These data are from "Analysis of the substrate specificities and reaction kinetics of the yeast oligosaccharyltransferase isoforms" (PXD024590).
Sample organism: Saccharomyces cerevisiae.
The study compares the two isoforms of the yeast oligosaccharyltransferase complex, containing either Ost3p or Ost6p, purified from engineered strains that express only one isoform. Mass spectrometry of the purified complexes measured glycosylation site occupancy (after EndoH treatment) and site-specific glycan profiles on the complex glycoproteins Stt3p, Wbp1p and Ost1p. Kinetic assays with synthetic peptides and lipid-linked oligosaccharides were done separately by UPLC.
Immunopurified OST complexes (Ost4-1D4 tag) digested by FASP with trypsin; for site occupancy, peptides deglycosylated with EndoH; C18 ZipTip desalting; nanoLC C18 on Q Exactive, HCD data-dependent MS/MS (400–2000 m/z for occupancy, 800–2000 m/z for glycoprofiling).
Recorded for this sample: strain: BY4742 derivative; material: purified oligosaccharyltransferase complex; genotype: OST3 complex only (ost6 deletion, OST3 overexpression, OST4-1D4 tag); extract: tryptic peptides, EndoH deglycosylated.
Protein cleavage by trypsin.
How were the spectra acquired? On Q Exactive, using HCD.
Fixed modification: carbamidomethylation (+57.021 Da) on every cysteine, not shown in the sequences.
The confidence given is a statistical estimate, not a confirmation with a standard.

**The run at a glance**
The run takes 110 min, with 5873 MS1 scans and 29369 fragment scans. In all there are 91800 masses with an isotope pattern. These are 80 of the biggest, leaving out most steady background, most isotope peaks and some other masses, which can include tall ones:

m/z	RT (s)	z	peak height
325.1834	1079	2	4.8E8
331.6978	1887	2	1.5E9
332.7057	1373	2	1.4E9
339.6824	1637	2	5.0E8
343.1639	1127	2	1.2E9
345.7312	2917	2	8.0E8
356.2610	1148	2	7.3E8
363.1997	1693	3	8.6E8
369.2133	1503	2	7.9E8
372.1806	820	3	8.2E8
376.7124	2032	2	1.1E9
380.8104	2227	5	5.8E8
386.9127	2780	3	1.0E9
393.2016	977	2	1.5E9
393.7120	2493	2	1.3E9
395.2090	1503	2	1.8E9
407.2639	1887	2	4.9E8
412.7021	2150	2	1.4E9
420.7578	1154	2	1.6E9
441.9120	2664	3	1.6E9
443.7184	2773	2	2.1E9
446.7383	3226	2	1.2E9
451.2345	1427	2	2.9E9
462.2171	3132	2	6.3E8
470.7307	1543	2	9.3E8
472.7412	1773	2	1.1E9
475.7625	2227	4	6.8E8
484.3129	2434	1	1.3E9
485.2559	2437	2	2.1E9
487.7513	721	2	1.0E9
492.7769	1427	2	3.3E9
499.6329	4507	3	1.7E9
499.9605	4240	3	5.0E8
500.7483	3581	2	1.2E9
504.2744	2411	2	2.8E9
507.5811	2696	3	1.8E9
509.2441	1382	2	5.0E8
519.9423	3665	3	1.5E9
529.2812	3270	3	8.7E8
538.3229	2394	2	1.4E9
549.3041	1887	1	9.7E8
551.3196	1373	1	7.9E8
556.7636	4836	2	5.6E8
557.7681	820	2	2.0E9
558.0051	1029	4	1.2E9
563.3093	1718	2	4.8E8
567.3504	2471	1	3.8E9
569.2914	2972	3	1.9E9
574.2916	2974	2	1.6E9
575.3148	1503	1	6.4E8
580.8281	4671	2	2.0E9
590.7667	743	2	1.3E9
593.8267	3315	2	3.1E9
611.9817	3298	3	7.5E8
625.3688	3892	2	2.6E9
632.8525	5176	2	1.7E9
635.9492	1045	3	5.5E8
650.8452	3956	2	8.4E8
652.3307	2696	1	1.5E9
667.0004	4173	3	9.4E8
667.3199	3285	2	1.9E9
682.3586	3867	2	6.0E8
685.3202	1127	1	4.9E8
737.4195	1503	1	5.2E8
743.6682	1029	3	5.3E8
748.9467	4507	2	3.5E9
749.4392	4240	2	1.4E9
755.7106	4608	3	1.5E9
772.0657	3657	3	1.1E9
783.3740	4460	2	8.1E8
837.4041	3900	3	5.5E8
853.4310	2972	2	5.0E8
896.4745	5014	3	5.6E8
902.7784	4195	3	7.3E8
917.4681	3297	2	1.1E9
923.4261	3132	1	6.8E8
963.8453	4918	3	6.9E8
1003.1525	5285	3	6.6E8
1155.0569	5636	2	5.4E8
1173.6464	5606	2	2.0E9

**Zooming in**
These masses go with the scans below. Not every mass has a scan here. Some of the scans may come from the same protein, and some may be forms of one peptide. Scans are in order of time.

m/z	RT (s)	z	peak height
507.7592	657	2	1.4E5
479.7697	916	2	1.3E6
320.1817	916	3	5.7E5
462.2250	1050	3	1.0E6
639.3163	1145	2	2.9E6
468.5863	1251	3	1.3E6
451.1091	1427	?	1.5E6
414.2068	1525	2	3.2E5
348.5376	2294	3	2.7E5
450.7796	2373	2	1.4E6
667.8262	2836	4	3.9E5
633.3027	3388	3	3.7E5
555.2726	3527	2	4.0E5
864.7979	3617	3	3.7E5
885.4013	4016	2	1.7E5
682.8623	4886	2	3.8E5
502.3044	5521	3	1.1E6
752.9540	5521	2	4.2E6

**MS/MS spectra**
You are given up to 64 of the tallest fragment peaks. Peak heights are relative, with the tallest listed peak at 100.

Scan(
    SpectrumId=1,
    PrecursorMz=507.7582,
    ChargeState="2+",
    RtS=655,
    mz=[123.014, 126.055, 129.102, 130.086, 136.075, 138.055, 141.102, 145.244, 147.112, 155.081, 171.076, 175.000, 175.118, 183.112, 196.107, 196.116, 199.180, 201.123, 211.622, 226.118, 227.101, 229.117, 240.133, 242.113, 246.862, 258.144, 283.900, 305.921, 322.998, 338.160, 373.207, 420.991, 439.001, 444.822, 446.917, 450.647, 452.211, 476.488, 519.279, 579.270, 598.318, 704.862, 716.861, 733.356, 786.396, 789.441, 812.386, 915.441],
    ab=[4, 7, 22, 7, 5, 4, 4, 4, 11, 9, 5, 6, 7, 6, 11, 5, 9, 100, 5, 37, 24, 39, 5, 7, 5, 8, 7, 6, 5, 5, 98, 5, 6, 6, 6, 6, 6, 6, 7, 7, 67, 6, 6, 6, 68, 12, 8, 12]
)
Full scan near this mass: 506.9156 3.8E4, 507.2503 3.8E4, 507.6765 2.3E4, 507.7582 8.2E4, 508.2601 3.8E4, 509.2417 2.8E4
Call: VESTPQPEK
P(correct): 0.98
Marked peaks: 129.102 [y1-H2O], 130.086 [y1-NH3], 147.112 [y1], 201.123 [a2], 226.118 [int PQ], 227.101 [int PE], 229.117 [b2], 258.144 [y2-H2O], 373.207 [y3], 452.211 [int PQPE], 598.318 [y5], 786.396 [y7], 915.441 [y8]

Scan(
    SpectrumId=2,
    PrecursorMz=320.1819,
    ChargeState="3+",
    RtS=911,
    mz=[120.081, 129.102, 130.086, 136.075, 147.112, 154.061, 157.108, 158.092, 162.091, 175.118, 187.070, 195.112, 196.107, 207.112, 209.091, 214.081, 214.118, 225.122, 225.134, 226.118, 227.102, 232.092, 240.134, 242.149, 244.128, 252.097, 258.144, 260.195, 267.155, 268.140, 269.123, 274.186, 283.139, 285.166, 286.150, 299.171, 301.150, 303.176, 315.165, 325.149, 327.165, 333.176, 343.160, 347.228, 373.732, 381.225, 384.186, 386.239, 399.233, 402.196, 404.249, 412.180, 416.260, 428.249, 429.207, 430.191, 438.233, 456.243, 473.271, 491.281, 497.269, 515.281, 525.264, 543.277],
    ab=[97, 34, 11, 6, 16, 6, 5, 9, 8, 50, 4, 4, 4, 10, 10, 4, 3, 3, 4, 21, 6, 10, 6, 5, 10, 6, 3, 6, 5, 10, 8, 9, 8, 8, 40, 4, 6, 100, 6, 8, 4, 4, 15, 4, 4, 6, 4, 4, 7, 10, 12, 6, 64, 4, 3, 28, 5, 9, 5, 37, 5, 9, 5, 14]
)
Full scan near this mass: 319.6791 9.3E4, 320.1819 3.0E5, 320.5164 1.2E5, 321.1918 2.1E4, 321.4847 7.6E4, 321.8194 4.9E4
Call: DKGEILQR
P(correct): 0.99
Marked peaks: 157.108 [y1-H2O], 158.092 [y1-NH3], 175.118 [y1], 187.070 [int GE], 226.118 [b2-H2O], 227.102 [b2-NH3], 242.149 [int LQ], 244.128 [b2], 283.139 [b3-H2O], 285.166 [y2-H2O], 286.150 [y2-NH3], 301.150 [b3], 303.176 [y2], 315.165 [int KGE], 399.233 [y3-NH3], 402.196 [a4], 412.180 [b4-H2O], 416.260 [y3], 428.249 [int KGEI], 430.191 [b4], 515.281 [a5], 525.264 [b5-H2O], 543.277 [b5]

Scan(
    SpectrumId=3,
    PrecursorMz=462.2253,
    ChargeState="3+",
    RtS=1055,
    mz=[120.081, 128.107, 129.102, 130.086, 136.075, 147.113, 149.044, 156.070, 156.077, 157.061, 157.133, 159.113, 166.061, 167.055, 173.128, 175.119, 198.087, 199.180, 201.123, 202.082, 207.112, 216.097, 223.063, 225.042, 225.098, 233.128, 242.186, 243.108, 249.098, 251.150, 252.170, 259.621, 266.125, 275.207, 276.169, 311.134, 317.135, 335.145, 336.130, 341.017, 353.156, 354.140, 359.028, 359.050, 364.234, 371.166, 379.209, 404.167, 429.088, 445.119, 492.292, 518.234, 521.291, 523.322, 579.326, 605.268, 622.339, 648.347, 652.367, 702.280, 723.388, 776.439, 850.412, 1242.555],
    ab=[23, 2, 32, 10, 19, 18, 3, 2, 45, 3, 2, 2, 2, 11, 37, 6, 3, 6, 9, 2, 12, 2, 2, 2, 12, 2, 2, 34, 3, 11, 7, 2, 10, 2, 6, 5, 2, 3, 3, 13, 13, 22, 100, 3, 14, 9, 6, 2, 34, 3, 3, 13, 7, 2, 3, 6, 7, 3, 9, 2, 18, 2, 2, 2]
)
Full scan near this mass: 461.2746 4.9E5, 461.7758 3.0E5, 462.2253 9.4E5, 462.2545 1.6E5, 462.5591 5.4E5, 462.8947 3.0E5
Call: LLHQSSNSFQSH
P(correct): 0.99
Marked peaks: 120.081 [immonium F], 156.077 [y1], 199.180 [a2], 225.098 [y2-H2O], 243.108 [y2], 259.621 [y4++], 353.156 [y3-H2O], 354.140 [y3-NH3], 364.234 [b3], 371.166 [y3], 379.209 [int LHQ], 492.292 [b4], 518.234 [y4], 579.326 [b5], 605.268 [y5], 648.347 [b6-H2O], 702.280 [y6-NH3], 850.412 [b8-NH3]

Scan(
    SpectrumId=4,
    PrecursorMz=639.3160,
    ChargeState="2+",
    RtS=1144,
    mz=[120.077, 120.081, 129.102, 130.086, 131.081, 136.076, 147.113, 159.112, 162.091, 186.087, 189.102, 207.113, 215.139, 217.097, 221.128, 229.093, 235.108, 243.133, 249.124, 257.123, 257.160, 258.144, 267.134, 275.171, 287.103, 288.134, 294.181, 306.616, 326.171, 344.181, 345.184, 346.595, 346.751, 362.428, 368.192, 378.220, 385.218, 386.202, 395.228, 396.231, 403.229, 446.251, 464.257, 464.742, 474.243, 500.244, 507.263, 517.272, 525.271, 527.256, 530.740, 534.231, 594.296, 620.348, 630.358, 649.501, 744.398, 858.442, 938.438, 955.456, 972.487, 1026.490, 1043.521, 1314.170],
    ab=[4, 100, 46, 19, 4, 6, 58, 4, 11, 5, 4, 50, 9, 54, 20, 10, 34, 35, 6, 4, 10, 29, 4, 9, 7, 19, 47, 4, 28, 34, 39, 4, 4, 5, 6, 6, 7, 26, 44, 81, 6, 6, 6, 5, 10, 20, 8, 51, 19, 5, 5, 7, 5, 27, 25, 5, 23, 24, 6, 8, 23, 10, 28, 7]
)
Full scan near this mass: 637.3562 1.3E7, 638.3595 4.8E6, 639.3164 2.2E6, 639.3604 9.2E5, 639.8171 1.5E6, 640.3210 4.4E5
Call: FSANNNLNQQK
P(correct): 0.99
Marked peaks: 120.081 [immonium F], 129.102 [y1-H2O], 130.086 [y1-NH3], 147.113 [y1], 186.087 [int AN], 207.113 [a2], 217.097 [b2-H2O], 229.093 [int NN], 235.108 [b2], 257.123 [int QQ], 257.160 [y2-H2O], 258.144 [y2-NH3], 275.171 [y2], 288.134 [b3-H2O], 385.218 [y3-H2O], 386.202 [y3-NH3], 403.229 [y3], 500.244 [y4-NH3], 517.272 [y4], 534.231 [b5], 630.358 [y5], 744.398 [y6], 858.442 [y7], 955.456 [y8-NH3], 972.487 [y8], 1026.490 [y9-NH3], 1043.521 [y9]

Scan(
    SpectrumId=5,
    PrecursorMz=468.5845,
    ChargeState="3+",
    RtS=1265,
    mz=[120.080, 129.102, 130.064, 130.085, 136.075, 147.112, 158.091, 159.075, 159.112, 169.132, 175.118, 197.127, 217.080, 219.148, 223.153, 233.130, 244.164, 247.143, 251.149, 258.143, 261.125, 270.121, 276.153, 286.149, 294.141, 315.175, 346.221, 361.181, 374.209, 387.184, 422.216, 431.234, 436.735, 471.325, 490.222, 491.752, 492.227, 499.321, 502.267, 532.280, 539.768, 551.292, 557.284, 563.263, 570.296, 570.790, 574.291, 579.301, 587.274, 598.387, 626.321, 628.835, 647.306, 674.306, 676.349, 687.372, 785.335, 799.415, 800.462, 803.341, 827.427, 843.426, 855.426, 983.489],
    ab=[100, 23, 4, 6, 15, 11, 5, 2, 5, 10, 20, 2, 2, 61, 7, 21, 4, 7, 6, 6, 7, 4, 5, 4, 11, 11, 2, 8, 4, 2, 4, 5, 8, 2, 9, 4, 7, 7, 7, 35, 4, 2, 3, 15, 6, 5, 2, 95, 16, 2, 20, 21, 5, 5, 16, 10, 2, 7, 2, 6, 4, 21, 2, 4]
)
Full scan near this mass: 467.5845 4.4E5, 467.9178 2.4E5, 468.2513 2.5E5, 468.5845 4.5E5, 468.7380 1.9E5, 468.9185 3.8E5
Call: FVGTRPVDTGAQR
P(correct): 0.99
Marked peaks: 120.080 [immonium F], 158.091 [y1-NH3], 159.075 [int GT], 169.132 [int PV-CO], 175.118 [y1], 197.127 [int PV], 217.080 [int DT], 219.148 [a2], 247.143 [b2], 258.143 [int VGT], 286.149 [y2-NH3], 315.175 [int GTR], 374.209 [y3], 422.216 [y8++], 431.234 [y4], 436.735 [b8++], 491.752 [y9-NH3++], 532.280 [y5], 570.296 [y11-H2O++], 570.790 [y11-NH3++], 579.301 [y11++], 628.835 [y12++], 647.306 [y6], 843.426 [y8], 855.426 [b8-NH3]

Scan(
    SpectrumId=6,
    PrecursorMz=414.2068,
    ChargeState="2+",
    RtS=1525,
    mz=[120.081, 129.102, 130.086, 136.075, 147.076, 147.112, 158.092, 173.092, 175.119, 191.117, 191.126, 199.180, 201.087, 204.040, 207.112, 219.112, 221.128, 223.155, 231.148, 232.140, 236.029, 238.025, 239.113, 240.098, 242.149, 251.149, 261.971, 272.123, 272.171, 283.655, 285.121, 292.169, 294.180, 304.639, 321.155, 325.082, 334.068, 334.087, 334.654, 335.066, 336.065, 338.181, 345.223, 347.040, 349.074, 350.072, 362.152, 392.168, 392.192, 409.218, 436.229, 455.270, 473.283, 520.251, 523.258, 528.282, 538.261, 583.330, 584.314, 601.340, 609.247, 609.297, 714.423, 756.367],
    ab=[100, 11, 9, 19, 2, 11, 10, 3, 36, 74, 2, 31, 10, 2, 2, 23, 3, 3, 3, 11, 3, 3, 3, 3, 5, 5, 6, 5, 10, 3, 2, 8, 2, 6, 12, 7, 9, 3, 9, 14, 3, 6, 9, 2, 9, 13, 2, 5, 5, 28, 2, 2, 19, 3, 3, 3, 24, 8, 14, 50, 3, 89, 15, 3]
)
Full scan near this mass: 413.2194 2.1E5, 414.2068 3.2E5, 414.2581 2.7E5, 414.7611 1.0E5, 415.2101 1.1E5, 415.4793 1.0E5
Call: AFAEAYR
P(correct): 0.99
Marked peaks: 120.081 [immonium F], 136.075 [immonium Y], 158.092 [y1-NH3], 173.092 [int AE-CO], 175.119 [y1], 191.117 [a2], 201.087 [int AE], 219.112 [b2], 272.123 [int AEA], 321.155 [y2-NH3], 338.181 [y2], 392.192 [y3-NH3], 409.218 [y3], 520.251 [y4-H2O], 538.261 [y4], 609.297 [y5], 756.367 [y6]

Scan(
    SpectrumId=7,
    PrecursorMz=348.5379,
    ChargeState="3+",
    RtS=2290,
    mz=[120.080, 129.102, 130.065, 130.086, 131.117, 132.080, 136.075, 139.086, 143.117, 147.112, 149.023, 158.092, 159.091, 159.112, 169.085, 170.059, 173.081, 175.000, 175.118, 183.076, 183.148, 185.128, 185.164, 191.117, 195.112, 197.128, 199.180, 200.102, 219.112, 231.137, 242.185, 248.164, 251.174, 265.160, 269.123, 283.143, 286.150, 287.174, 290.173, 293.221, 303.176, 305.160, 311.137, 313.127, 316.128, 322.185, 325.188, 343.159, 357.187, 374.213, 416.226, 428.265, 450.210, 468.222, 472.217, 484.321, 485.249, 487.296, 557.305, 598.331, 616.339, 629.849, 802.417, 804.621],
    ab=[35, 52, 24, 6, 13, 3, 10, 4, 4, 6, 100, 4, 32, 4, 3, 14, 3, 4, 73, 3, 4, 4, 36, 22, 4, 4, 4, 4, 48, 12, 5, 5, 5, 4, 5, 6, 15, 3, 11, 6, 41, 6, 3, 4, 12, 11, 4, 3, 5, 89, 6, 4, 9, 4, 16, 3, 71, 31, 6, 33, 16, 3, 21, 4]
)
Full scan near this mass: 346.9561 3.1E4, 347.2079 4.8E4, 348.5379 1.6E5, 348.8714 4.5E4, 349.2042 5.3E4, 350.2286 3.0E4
Call: LKWELAQR
P(correct): 0.99
Marked peaks: 158.092 [y1-NH3], 159.091 [immonium W], 175.118 [y1], 242.185 [b2], 286.150 [y2-NH3], 303.176 [y2], 357.187 [y3-NH3], 374.213 [y3], 428.265 [b3], 487.296 [y4], 557.305 [b4], 598.331 [y5-H2O], 616.339 [y5], 802.417 [y6]

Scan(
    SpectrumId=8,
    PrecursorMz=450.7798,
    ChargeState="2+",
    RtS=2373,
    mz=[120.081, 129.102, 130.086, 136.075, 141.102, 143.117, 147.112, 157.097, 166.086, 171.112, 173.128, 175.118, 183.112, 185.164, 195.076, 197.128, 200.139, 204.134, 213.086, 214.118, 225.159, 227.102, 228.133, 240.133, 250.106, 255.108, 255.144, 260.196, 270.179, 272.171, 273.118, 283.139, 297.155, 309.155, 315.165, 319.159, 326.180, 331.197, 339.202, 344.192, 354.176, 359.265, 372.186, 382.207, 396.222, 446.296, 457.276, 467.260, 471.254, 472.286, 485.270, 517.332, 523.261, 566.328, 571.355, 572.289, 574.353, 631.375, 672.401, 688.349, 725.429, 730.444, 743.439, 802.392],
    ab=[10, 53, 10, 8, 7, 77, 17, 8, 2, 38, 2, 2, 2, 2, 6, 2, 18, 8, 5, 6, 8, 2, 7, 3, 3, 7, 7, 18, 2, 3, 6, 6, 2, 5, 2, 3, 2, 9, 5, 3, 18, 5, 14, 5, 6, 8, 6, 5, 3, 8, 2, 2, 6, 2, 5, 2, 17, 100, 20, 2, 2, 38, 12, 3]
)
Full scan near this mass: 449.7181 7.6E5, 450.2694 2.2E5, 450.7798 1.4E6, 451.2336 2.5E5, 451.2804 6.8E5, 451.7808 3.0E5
Call: GLVGGASVIK
P(correct): 0.99
Marked peaks: 129.102 [y1-H2O], 130.086 [y1-NH3], 143.117 [a2], 147.112 [y1], 157.097 [int VG], 171.112 [b2], 214.118 [int VGG], 260.196 [y2], 270.179 [b3], 273.118 [int GGAS], 315.165 [int GASV], 359.265 [y3], 446.296 [y4], 517.332 [y5], 574.353 [y6], 631.375 [y7], 730.444 [y8]

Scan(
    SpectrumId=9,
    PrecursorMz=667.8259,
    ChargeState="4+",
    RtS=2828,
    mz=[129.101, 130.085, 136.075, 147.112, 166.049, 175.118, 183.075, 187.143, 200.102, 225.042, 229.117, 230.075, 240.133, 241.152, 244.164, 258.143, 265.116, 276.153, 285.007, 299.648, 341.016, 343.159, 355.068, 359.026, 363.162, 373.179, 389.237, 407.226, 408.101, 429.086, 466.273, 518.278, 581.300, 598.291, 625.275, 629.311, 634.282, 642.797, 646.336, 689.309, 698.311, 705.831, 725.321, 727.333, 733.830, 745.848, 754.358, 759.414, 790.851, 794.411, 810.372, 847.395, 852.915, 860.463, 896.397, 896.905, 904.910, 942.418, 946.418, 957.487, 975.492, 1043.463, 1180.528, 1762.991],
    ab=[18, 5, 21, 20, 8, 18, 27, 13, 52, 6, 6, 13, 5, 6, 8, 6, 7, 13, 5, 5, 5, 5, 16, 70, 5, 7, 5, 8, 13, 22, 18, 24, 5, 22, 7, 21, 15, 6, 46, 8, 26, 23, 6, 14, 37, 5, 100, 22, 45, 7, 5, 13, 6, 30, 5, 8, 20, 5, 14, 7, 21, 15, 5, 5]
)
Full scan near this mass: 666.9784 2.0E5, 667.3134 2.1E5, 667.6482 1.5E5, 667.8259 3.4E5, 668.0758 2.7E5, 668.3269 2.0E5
Call: DRTPQESQTHSQANLDTLQELEK
P(correct): 0.99
Marked peaks: 129.101 [y1-H2O], 130.085 [y1-NH3], 147.112 [y1], 200.102 [int QA], 229.117 [int LD], 258.143 [y2-H2O], 276.153 [y2], 299.648 [b5++], 343.159 [int NLD], 373.179 [b3], 389.237 [y3], 518.278 [y4], 598.291 [b5], 625.275 [b11-H2O++], 629.311 [y5-NH3], 634.282 [b11++], 646.336 [y5], 689.309 [b12-H2O++], 698.311 [b12++], 725.321 [b13-NH3++], 727.333 [b6], 733.830 [b13++], 759.414 [y6], 790.851 [b14++], 847.395 [b15++], 860.463 [y7], 896.397 [b16-NH3++], 896.905 [b16-NH3++ 13C], 904.910 [b16++], 942.418 [b8], 946.418 [b17-H2O++], 957.487 [y8-H2O], 975.492 [y8], 1043.463 [b9], 1180.528 [b10]

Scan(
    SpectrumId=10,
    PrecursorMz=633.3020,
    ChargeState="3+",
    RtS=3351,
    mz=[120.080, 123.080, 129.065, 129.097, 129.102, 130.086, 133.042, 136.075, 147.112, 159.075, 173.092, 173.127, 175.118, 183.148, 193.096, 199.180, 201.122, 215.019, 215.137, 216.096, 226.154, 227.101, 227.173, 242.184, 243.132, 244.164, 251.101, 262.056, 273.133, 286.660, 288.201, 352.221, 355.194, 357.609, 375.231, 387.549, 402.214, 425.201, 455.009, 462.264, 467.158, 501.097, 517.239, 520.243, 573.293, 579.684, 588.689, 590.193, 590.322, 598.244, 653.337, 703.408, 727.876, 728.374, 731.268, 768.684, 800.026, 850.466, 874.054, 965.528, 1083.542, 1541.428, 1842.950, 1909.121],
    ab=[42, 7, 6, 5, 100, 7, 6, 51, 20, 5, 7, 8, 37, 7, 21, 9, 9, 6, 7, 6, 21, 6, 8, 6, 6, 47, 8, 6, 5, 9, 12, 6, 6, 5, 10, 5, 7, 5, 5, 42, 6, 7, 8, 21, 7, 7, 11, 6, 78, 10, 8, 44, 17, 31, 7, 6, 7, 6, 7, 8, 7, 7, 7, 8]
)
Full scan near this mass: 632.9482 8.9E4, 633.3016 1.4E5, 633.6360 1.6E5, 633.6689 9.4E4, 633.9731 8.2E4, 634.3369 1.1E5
Call: KICDCQENFIQSLSR
P(correct): 0.99
Marked peaks: 120.080 [immonium F], 133.042 [immonium C(cam)], 175.118 [y1], 193.096 [b3-NH3++], 242.184 [b2], 286.660 [y5-H2O++], 375.231 [y3], 402.214 [b3], 462.264 [y4], 517.239 [b4], 573.293 [y5-NH3], 590.322 [y5], 598.244 [b9++], 703.408 [y6], 850.466 [y7]

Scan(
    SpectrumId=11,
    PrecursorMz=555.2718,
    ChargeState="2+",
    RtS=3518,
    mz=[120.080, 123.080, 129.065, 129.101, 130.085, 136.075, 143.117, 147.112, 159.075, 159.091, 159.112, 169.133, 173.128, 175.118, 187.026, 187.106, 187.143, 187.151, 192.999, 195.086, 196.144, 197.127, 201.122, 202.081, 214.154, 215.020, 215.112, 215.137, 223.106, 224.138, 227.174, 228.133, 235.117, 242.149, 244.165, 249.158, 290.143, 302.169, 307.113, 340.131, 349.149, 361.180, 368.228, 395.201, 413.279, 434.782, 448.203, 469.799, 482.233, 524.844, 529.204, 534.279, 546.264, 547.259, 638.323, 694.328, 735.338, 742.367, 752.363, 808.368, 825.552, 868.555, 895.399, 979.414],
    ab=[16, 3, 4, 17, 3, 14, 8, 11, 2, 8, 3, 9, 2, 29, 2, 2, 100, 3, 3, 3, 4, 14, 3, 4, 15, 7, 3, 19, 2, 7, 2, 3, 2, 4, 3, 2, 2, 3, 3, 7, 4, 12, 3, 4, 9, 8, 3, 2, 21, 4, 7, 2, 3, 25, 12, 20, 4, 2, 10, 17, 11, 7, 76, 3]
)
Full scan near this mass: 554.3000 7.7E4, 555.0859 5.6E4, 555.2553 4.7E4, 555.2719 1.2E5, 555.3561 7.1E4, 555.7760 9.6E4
Call: TLSNFWADR
P(correct): 0.99
Marked peaks: 120.080 [immonium F], 159.091 [immonium W], 173.128 [int LS-CO], 175.118 [y1], 187.143 [a2], 197.127 [b2-H2O], 201.122 [int LS], 202.081 [int SN], 215.137 [b2], 290.143 [y2], 302.169 [b3], 349.149 [int SNF], 361.180 [y3], 448.203 [y7++], 546.264 [precursor-H2O++], 547.259 [y4], 694.328 [y5], 808.368 [y6], 895.399 [y7]

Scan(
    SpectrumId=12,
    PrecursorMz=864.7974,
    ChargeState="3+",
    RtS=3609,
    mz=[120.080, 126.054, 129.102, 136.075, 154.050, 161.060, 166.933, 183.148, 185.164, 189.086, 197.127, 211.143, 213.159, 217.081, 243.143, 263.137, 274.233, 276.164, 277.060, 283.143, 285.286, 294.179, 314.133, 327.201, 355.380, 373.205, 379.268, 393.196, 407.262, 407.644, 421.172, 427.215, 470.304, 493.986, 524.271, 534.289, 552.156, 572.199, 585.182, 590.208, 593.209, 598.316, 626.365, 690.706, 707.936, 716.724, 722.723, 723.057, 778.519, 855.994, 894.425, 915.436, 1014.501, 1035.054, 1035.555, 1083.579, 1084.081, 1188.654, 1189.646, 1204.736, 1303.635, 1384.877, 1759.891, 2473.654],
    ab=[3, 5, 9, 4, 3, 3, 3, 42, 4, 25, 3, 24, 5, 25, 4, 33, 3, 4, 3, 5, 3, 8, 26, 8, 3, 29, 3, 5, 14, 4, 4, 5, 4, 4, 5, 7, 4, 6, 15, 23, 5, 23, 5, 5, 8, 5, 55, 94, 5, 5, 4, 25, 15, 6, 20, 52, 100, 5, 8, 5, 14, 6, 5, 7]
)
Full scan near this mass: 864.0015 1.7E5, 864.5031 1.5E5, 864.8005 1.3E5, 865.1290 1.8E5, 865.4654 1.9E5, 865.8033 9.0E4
Relative to scan 1, this peptide measures about 1577.87 Da heavier. Shared peaks include that scan's y3, y5 and y8.
Call: SEPLPPVITTTTVNKVESTPQPEK
P(correct): 0.90
Marked peaks: 129.102 [y1-H2O], 189.086 [a2], 217.081 [b2], 294.179 [int PPV], 314.133 [b3], 373.205 [y3], 407.262 [int LPPV], 427.215 [b4], 524.271 [b5], 598.316 [y5], 915.436 [y8], 1014.501 [y9], 1035.054 [y19++], 1035.555 [b10], 1083.579 [y20++], 1084.081 [y20++ 13C], 1188.654 [y22++], 1759.891 [y16]

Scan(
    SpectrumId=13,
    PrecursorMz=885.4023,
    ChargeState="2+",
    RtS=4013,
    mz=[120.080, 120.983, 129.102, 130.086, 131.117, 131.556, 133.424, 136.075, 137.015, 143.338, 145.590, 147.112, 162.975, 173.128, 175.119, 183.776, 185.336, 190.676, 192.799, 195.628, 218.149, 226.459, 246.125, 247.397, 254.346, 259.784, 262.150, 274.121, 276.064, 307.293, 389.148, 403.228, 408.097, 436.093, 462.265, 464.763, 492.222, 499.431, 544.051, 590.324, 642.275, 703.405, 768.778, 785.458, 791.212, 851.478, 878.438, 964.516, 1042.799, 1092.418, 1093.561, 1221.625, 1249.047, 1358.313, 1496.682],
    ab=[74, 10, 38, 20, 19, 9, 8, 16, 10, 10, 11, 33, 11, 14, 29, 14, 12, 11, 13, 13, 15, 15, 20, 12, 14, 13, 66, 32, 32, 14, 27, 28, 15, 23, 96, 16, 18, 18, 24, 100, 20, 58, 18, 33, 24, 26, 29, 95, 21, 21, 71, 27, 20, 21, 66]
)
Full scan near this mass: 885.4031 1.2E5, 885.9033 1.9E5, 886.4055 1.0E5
Relative to scan 10, the neutral mass is about 128.09 Da lighter. Shared peaks include that scan's y1, y4, y5 and y6. Shifted by that mass: scan 10's b3 to 274.121 (b2 here), b4 to 389.148 (b3 here).
Call: ICDCQENFIQSLSR
P(correct): 0.99
Marked peaks: 120.080 [immonium F], 175.119 [y1], 246.125 [a2], 262.150 [y2], 274.121 [b2], 276.064 [int CD], 389.148 [b3], 436.093 [int CDC], 462.265 [y4], 590.324 [y5], 703.405 [y6], 964.516 [y8], 1093.561 [y9], 1221.625 [y10], 1496.682 [y12]

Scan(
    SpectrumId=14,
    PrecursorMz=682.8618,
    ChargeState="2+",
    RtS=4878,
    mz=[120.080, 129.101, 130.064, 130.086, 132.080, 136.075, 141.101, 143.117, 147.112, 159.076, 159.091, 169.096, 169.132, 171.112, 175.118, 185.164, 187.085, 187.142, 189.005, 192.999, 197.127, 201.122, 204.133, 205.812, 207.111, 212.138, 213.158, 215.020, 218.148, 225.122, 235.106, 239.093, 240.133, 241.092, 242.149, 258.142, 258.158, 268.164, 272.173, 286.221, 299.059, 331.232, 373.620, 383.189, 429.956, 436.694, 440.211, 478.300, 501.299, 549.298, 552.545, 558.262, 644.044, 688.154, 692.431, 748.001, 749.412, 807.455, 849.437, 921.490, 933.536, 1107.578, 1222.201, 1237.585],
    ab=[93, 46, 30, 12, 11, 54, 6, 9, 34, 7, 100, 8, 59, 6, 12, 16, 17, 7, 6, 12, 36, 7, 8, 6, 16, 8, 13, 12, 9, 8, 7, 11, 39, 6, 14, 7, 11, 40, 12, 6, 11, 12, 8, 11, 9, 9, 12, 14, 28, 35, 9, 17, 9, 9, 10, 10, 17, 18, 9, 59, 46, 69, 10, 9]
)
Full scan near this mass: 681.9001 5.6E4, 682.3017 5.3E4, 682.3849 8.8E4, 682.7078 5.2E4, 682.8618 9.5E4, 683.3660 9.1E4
Call: ASVWNDTLFLAK
P(correct): 0.99
Marked peaks: 120.080 [immonium F], 129.101 [y1-H2O], 130.086 [y1-NH3], 147.112 [y1], 159.076 [b2], 159.091 [immonium W], 201.122 [y2-NH3], 218.148 [y2], 240.133 [b3-H2O], 258.142 [b3], 331.232 [y3], 478.300 [y4], 558.262 [b5], 692.431 [y6], 807.455 [y7], 921.490 [y8], 1107.578 [y9]

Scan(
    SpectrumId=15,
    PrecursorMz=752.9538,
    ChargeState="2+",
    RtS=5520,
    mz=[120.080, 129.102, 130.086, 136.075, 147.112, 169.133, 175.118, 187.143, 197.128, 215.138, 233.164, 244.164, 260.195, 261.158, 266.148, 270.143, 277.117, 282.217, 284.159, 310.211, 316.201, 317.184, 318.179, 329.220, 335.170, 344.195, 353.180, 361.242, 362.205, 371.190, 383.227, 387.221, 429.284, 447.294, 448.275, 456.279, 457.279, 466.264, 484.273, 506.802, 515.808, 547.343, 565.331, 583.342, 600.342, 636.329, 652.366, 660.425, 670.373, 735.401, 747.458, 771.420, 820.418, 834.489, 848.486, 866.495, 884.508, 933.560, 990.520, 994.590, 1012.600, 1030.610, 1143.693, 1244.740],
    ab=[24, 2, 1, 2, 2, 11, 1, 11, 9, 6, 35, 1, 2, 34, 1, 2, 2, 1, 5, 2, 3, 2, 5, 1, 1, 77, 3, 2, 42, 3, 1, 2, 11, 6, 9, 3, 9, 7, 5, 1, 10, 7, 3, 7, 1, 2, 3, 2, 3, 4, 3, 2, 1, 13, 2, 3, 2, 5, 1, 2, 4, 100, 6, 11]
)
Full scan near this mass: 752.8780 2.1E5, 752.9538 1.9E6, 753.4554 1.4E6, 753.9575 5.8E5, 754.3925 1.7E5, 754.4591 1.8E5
Call: FLTIPVSSIVSTLK
P(correct): 0.99
Marked peaks: 120.080 [immonium F], 129.102 [y1-H2O], 130.086 [y1-NH3], 147.112 [y1], 169.133 [int PV-CO], 187.143 [int LT-CO], 197.128 [int PV], 215.138 [int LT], 233.164 [a2], 260.195 [y2], 261.158 [b2], 266.148 [int PVS-H2O], 284.159 [int PVS], 310.211 [int IPV], 344.195 [b3-H2O], 361.242 [y3], 362.205 [b3], 371.190 [int PVSS], 387.221 [int VSSI], 448.275 [y4], 457.279 [b4-H2O], 484.273 [int PVSSI], 506.802 [y10-H2O++], 515.808 [y10++], 547.343 [y5], 583.342 [int PVSSIV], 660.425 [y6], 747.458 [y7], 834.489 [y8], 933.560 [y9], 1012.600 [y10-H2O], 1030.610 [y10], 1143.693 [y11], 1244.740 [y12]

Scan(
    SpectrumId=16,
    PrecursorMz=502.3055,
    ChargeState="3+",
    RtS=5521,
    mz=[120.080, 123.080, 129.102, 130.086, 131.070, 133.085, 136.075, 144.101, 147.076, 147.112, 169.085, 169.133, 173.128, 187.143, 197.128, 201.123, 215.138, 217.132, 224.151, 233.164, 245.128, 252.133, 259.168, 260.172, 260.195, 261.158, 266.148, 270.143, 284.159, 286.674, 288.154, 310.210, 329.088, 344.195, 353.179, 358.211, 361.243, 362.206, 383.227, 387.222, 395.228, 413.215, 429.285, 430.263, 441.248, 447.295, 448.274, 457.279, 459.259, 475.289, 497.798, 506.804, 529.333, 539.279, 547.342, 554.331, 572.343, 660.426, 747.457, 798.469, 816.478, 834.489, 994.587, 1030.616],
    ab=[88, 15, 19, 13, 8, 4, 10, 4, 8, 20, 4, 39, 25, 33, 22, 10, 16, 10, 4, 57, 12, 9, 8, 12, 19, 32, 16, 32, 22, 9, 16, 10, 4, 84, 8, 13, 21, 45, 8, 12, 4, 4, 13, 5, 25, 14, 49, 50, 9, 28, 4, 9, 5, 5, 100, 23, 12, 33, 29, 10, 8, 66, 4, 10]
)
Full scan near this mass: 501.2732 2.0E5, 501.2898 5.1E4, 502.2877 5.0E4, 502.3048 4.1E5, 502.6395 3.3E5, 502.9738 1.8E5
The same neutral mass as scan 15, in a different charge state and at about the same time. Shared peaks include that scan's y2, y3, y4, y5, y6, y7, y8 and y10.
Call: FLTIPVSSIVSTLK
P(correct): 0.99
Marked peaks: 120.080 [immonium F], 129.102 [y1-H2O], 130.086 [y1-NH3], 147.112 [y1], 169.133 [int PV-CO], 173.128 [int SI-CO], 187.143 [int LT-CO], 197.128 [int PV], 201.123 [int SI], 215.138 [int LT], 233.164 [a2], 260.195 [y2], 261.158 [b2], 266.148 [int PVS-H2O], 270.143 [int SSI-H2O], 284.159 [int PVS], 288.154 [int SSI], 310.210 [int IPV], 344.195 [b3-H2O], 361.243 [y3], 362.206 [b3], 387.222 [int VSSI], 430.263 [y4-H2O], 447.295 [a4], 448.274 [y4], 457.279 [b4-H2O], 475.289 [b4], 506.804 [y10-H2O++], 529.333 [y5-H2O], 547.342 [y5], 554.331 [b5-H2O], 572.343 [b5], 660.426 [y6], 747.457 [y7], 816.478 [y8-H2O], 834.489 [y8], 1030.616 [y10]

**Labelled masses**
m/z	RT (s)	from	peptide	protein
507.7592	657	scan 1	VESTPQPEK	FAB1
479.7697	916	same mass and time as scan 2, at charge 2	DKGEILQR	VMA6
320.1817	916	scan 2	DKGEILQR	VMA6
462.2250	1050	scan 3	LLHQSSNSFQSH	YBL081W
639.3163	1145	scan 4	FSANNNLNQQK	YBL081W
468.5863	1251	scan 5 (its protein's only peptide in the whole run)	FVGTRPVDTGAQR	DCR2 (rests on one peptide)
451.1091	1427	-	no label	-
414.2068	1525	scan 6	AFAEAYR	PAM16
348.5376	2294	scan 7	LKWELAQR	PAM16
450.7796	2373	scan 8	GLVGGASVIK	FAB1
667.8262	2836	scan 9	DRTPQESQTHSQANLDTLQELEK	FAB1
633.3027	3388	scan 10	KICDCQENFIQSLSR	FAB1
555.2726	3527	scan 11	TLSNFWADR	FAB1
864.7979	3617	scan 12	SEPLPPVITTTTVNKVESTPQPEK	FAB1
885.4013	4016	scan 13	ICDCQENFIQSLSR	FAB1
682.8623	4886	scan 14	ASVWNDTLFLAK	FAB1
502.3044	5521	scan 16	FLTIPVSSIVSTLK	YEL043W
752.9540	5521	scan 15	FLTIPVSSIVSTLK	YEL043W

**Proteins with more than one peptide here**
- Scans 1, 8, 9, 10, 11, 12, 13 and 14: 8 peptides of 1-phosphatidylinositol 3-phosphate 5-kinase FAB1 (FAB1, P34756). These scans cover residues 1800-1823, 1829-1837, 1961-1983, 2019-2033, 2180-2191 and 2235-2244 of its 2278 residues.
- Scans 3 and 4: 2 peptides of Uncharacterized protein YBL081W (YBL081W, P38180). These scans cover residues 29-40 and 118-128 of its 368 residues.
- Scans 6 and 7: 2 peptides of Mitochondrial import inner membrane translocase subunit TIM16 (PAM16, P42949). These scans cover residues 20-26 and 108-115 of its 149 residues.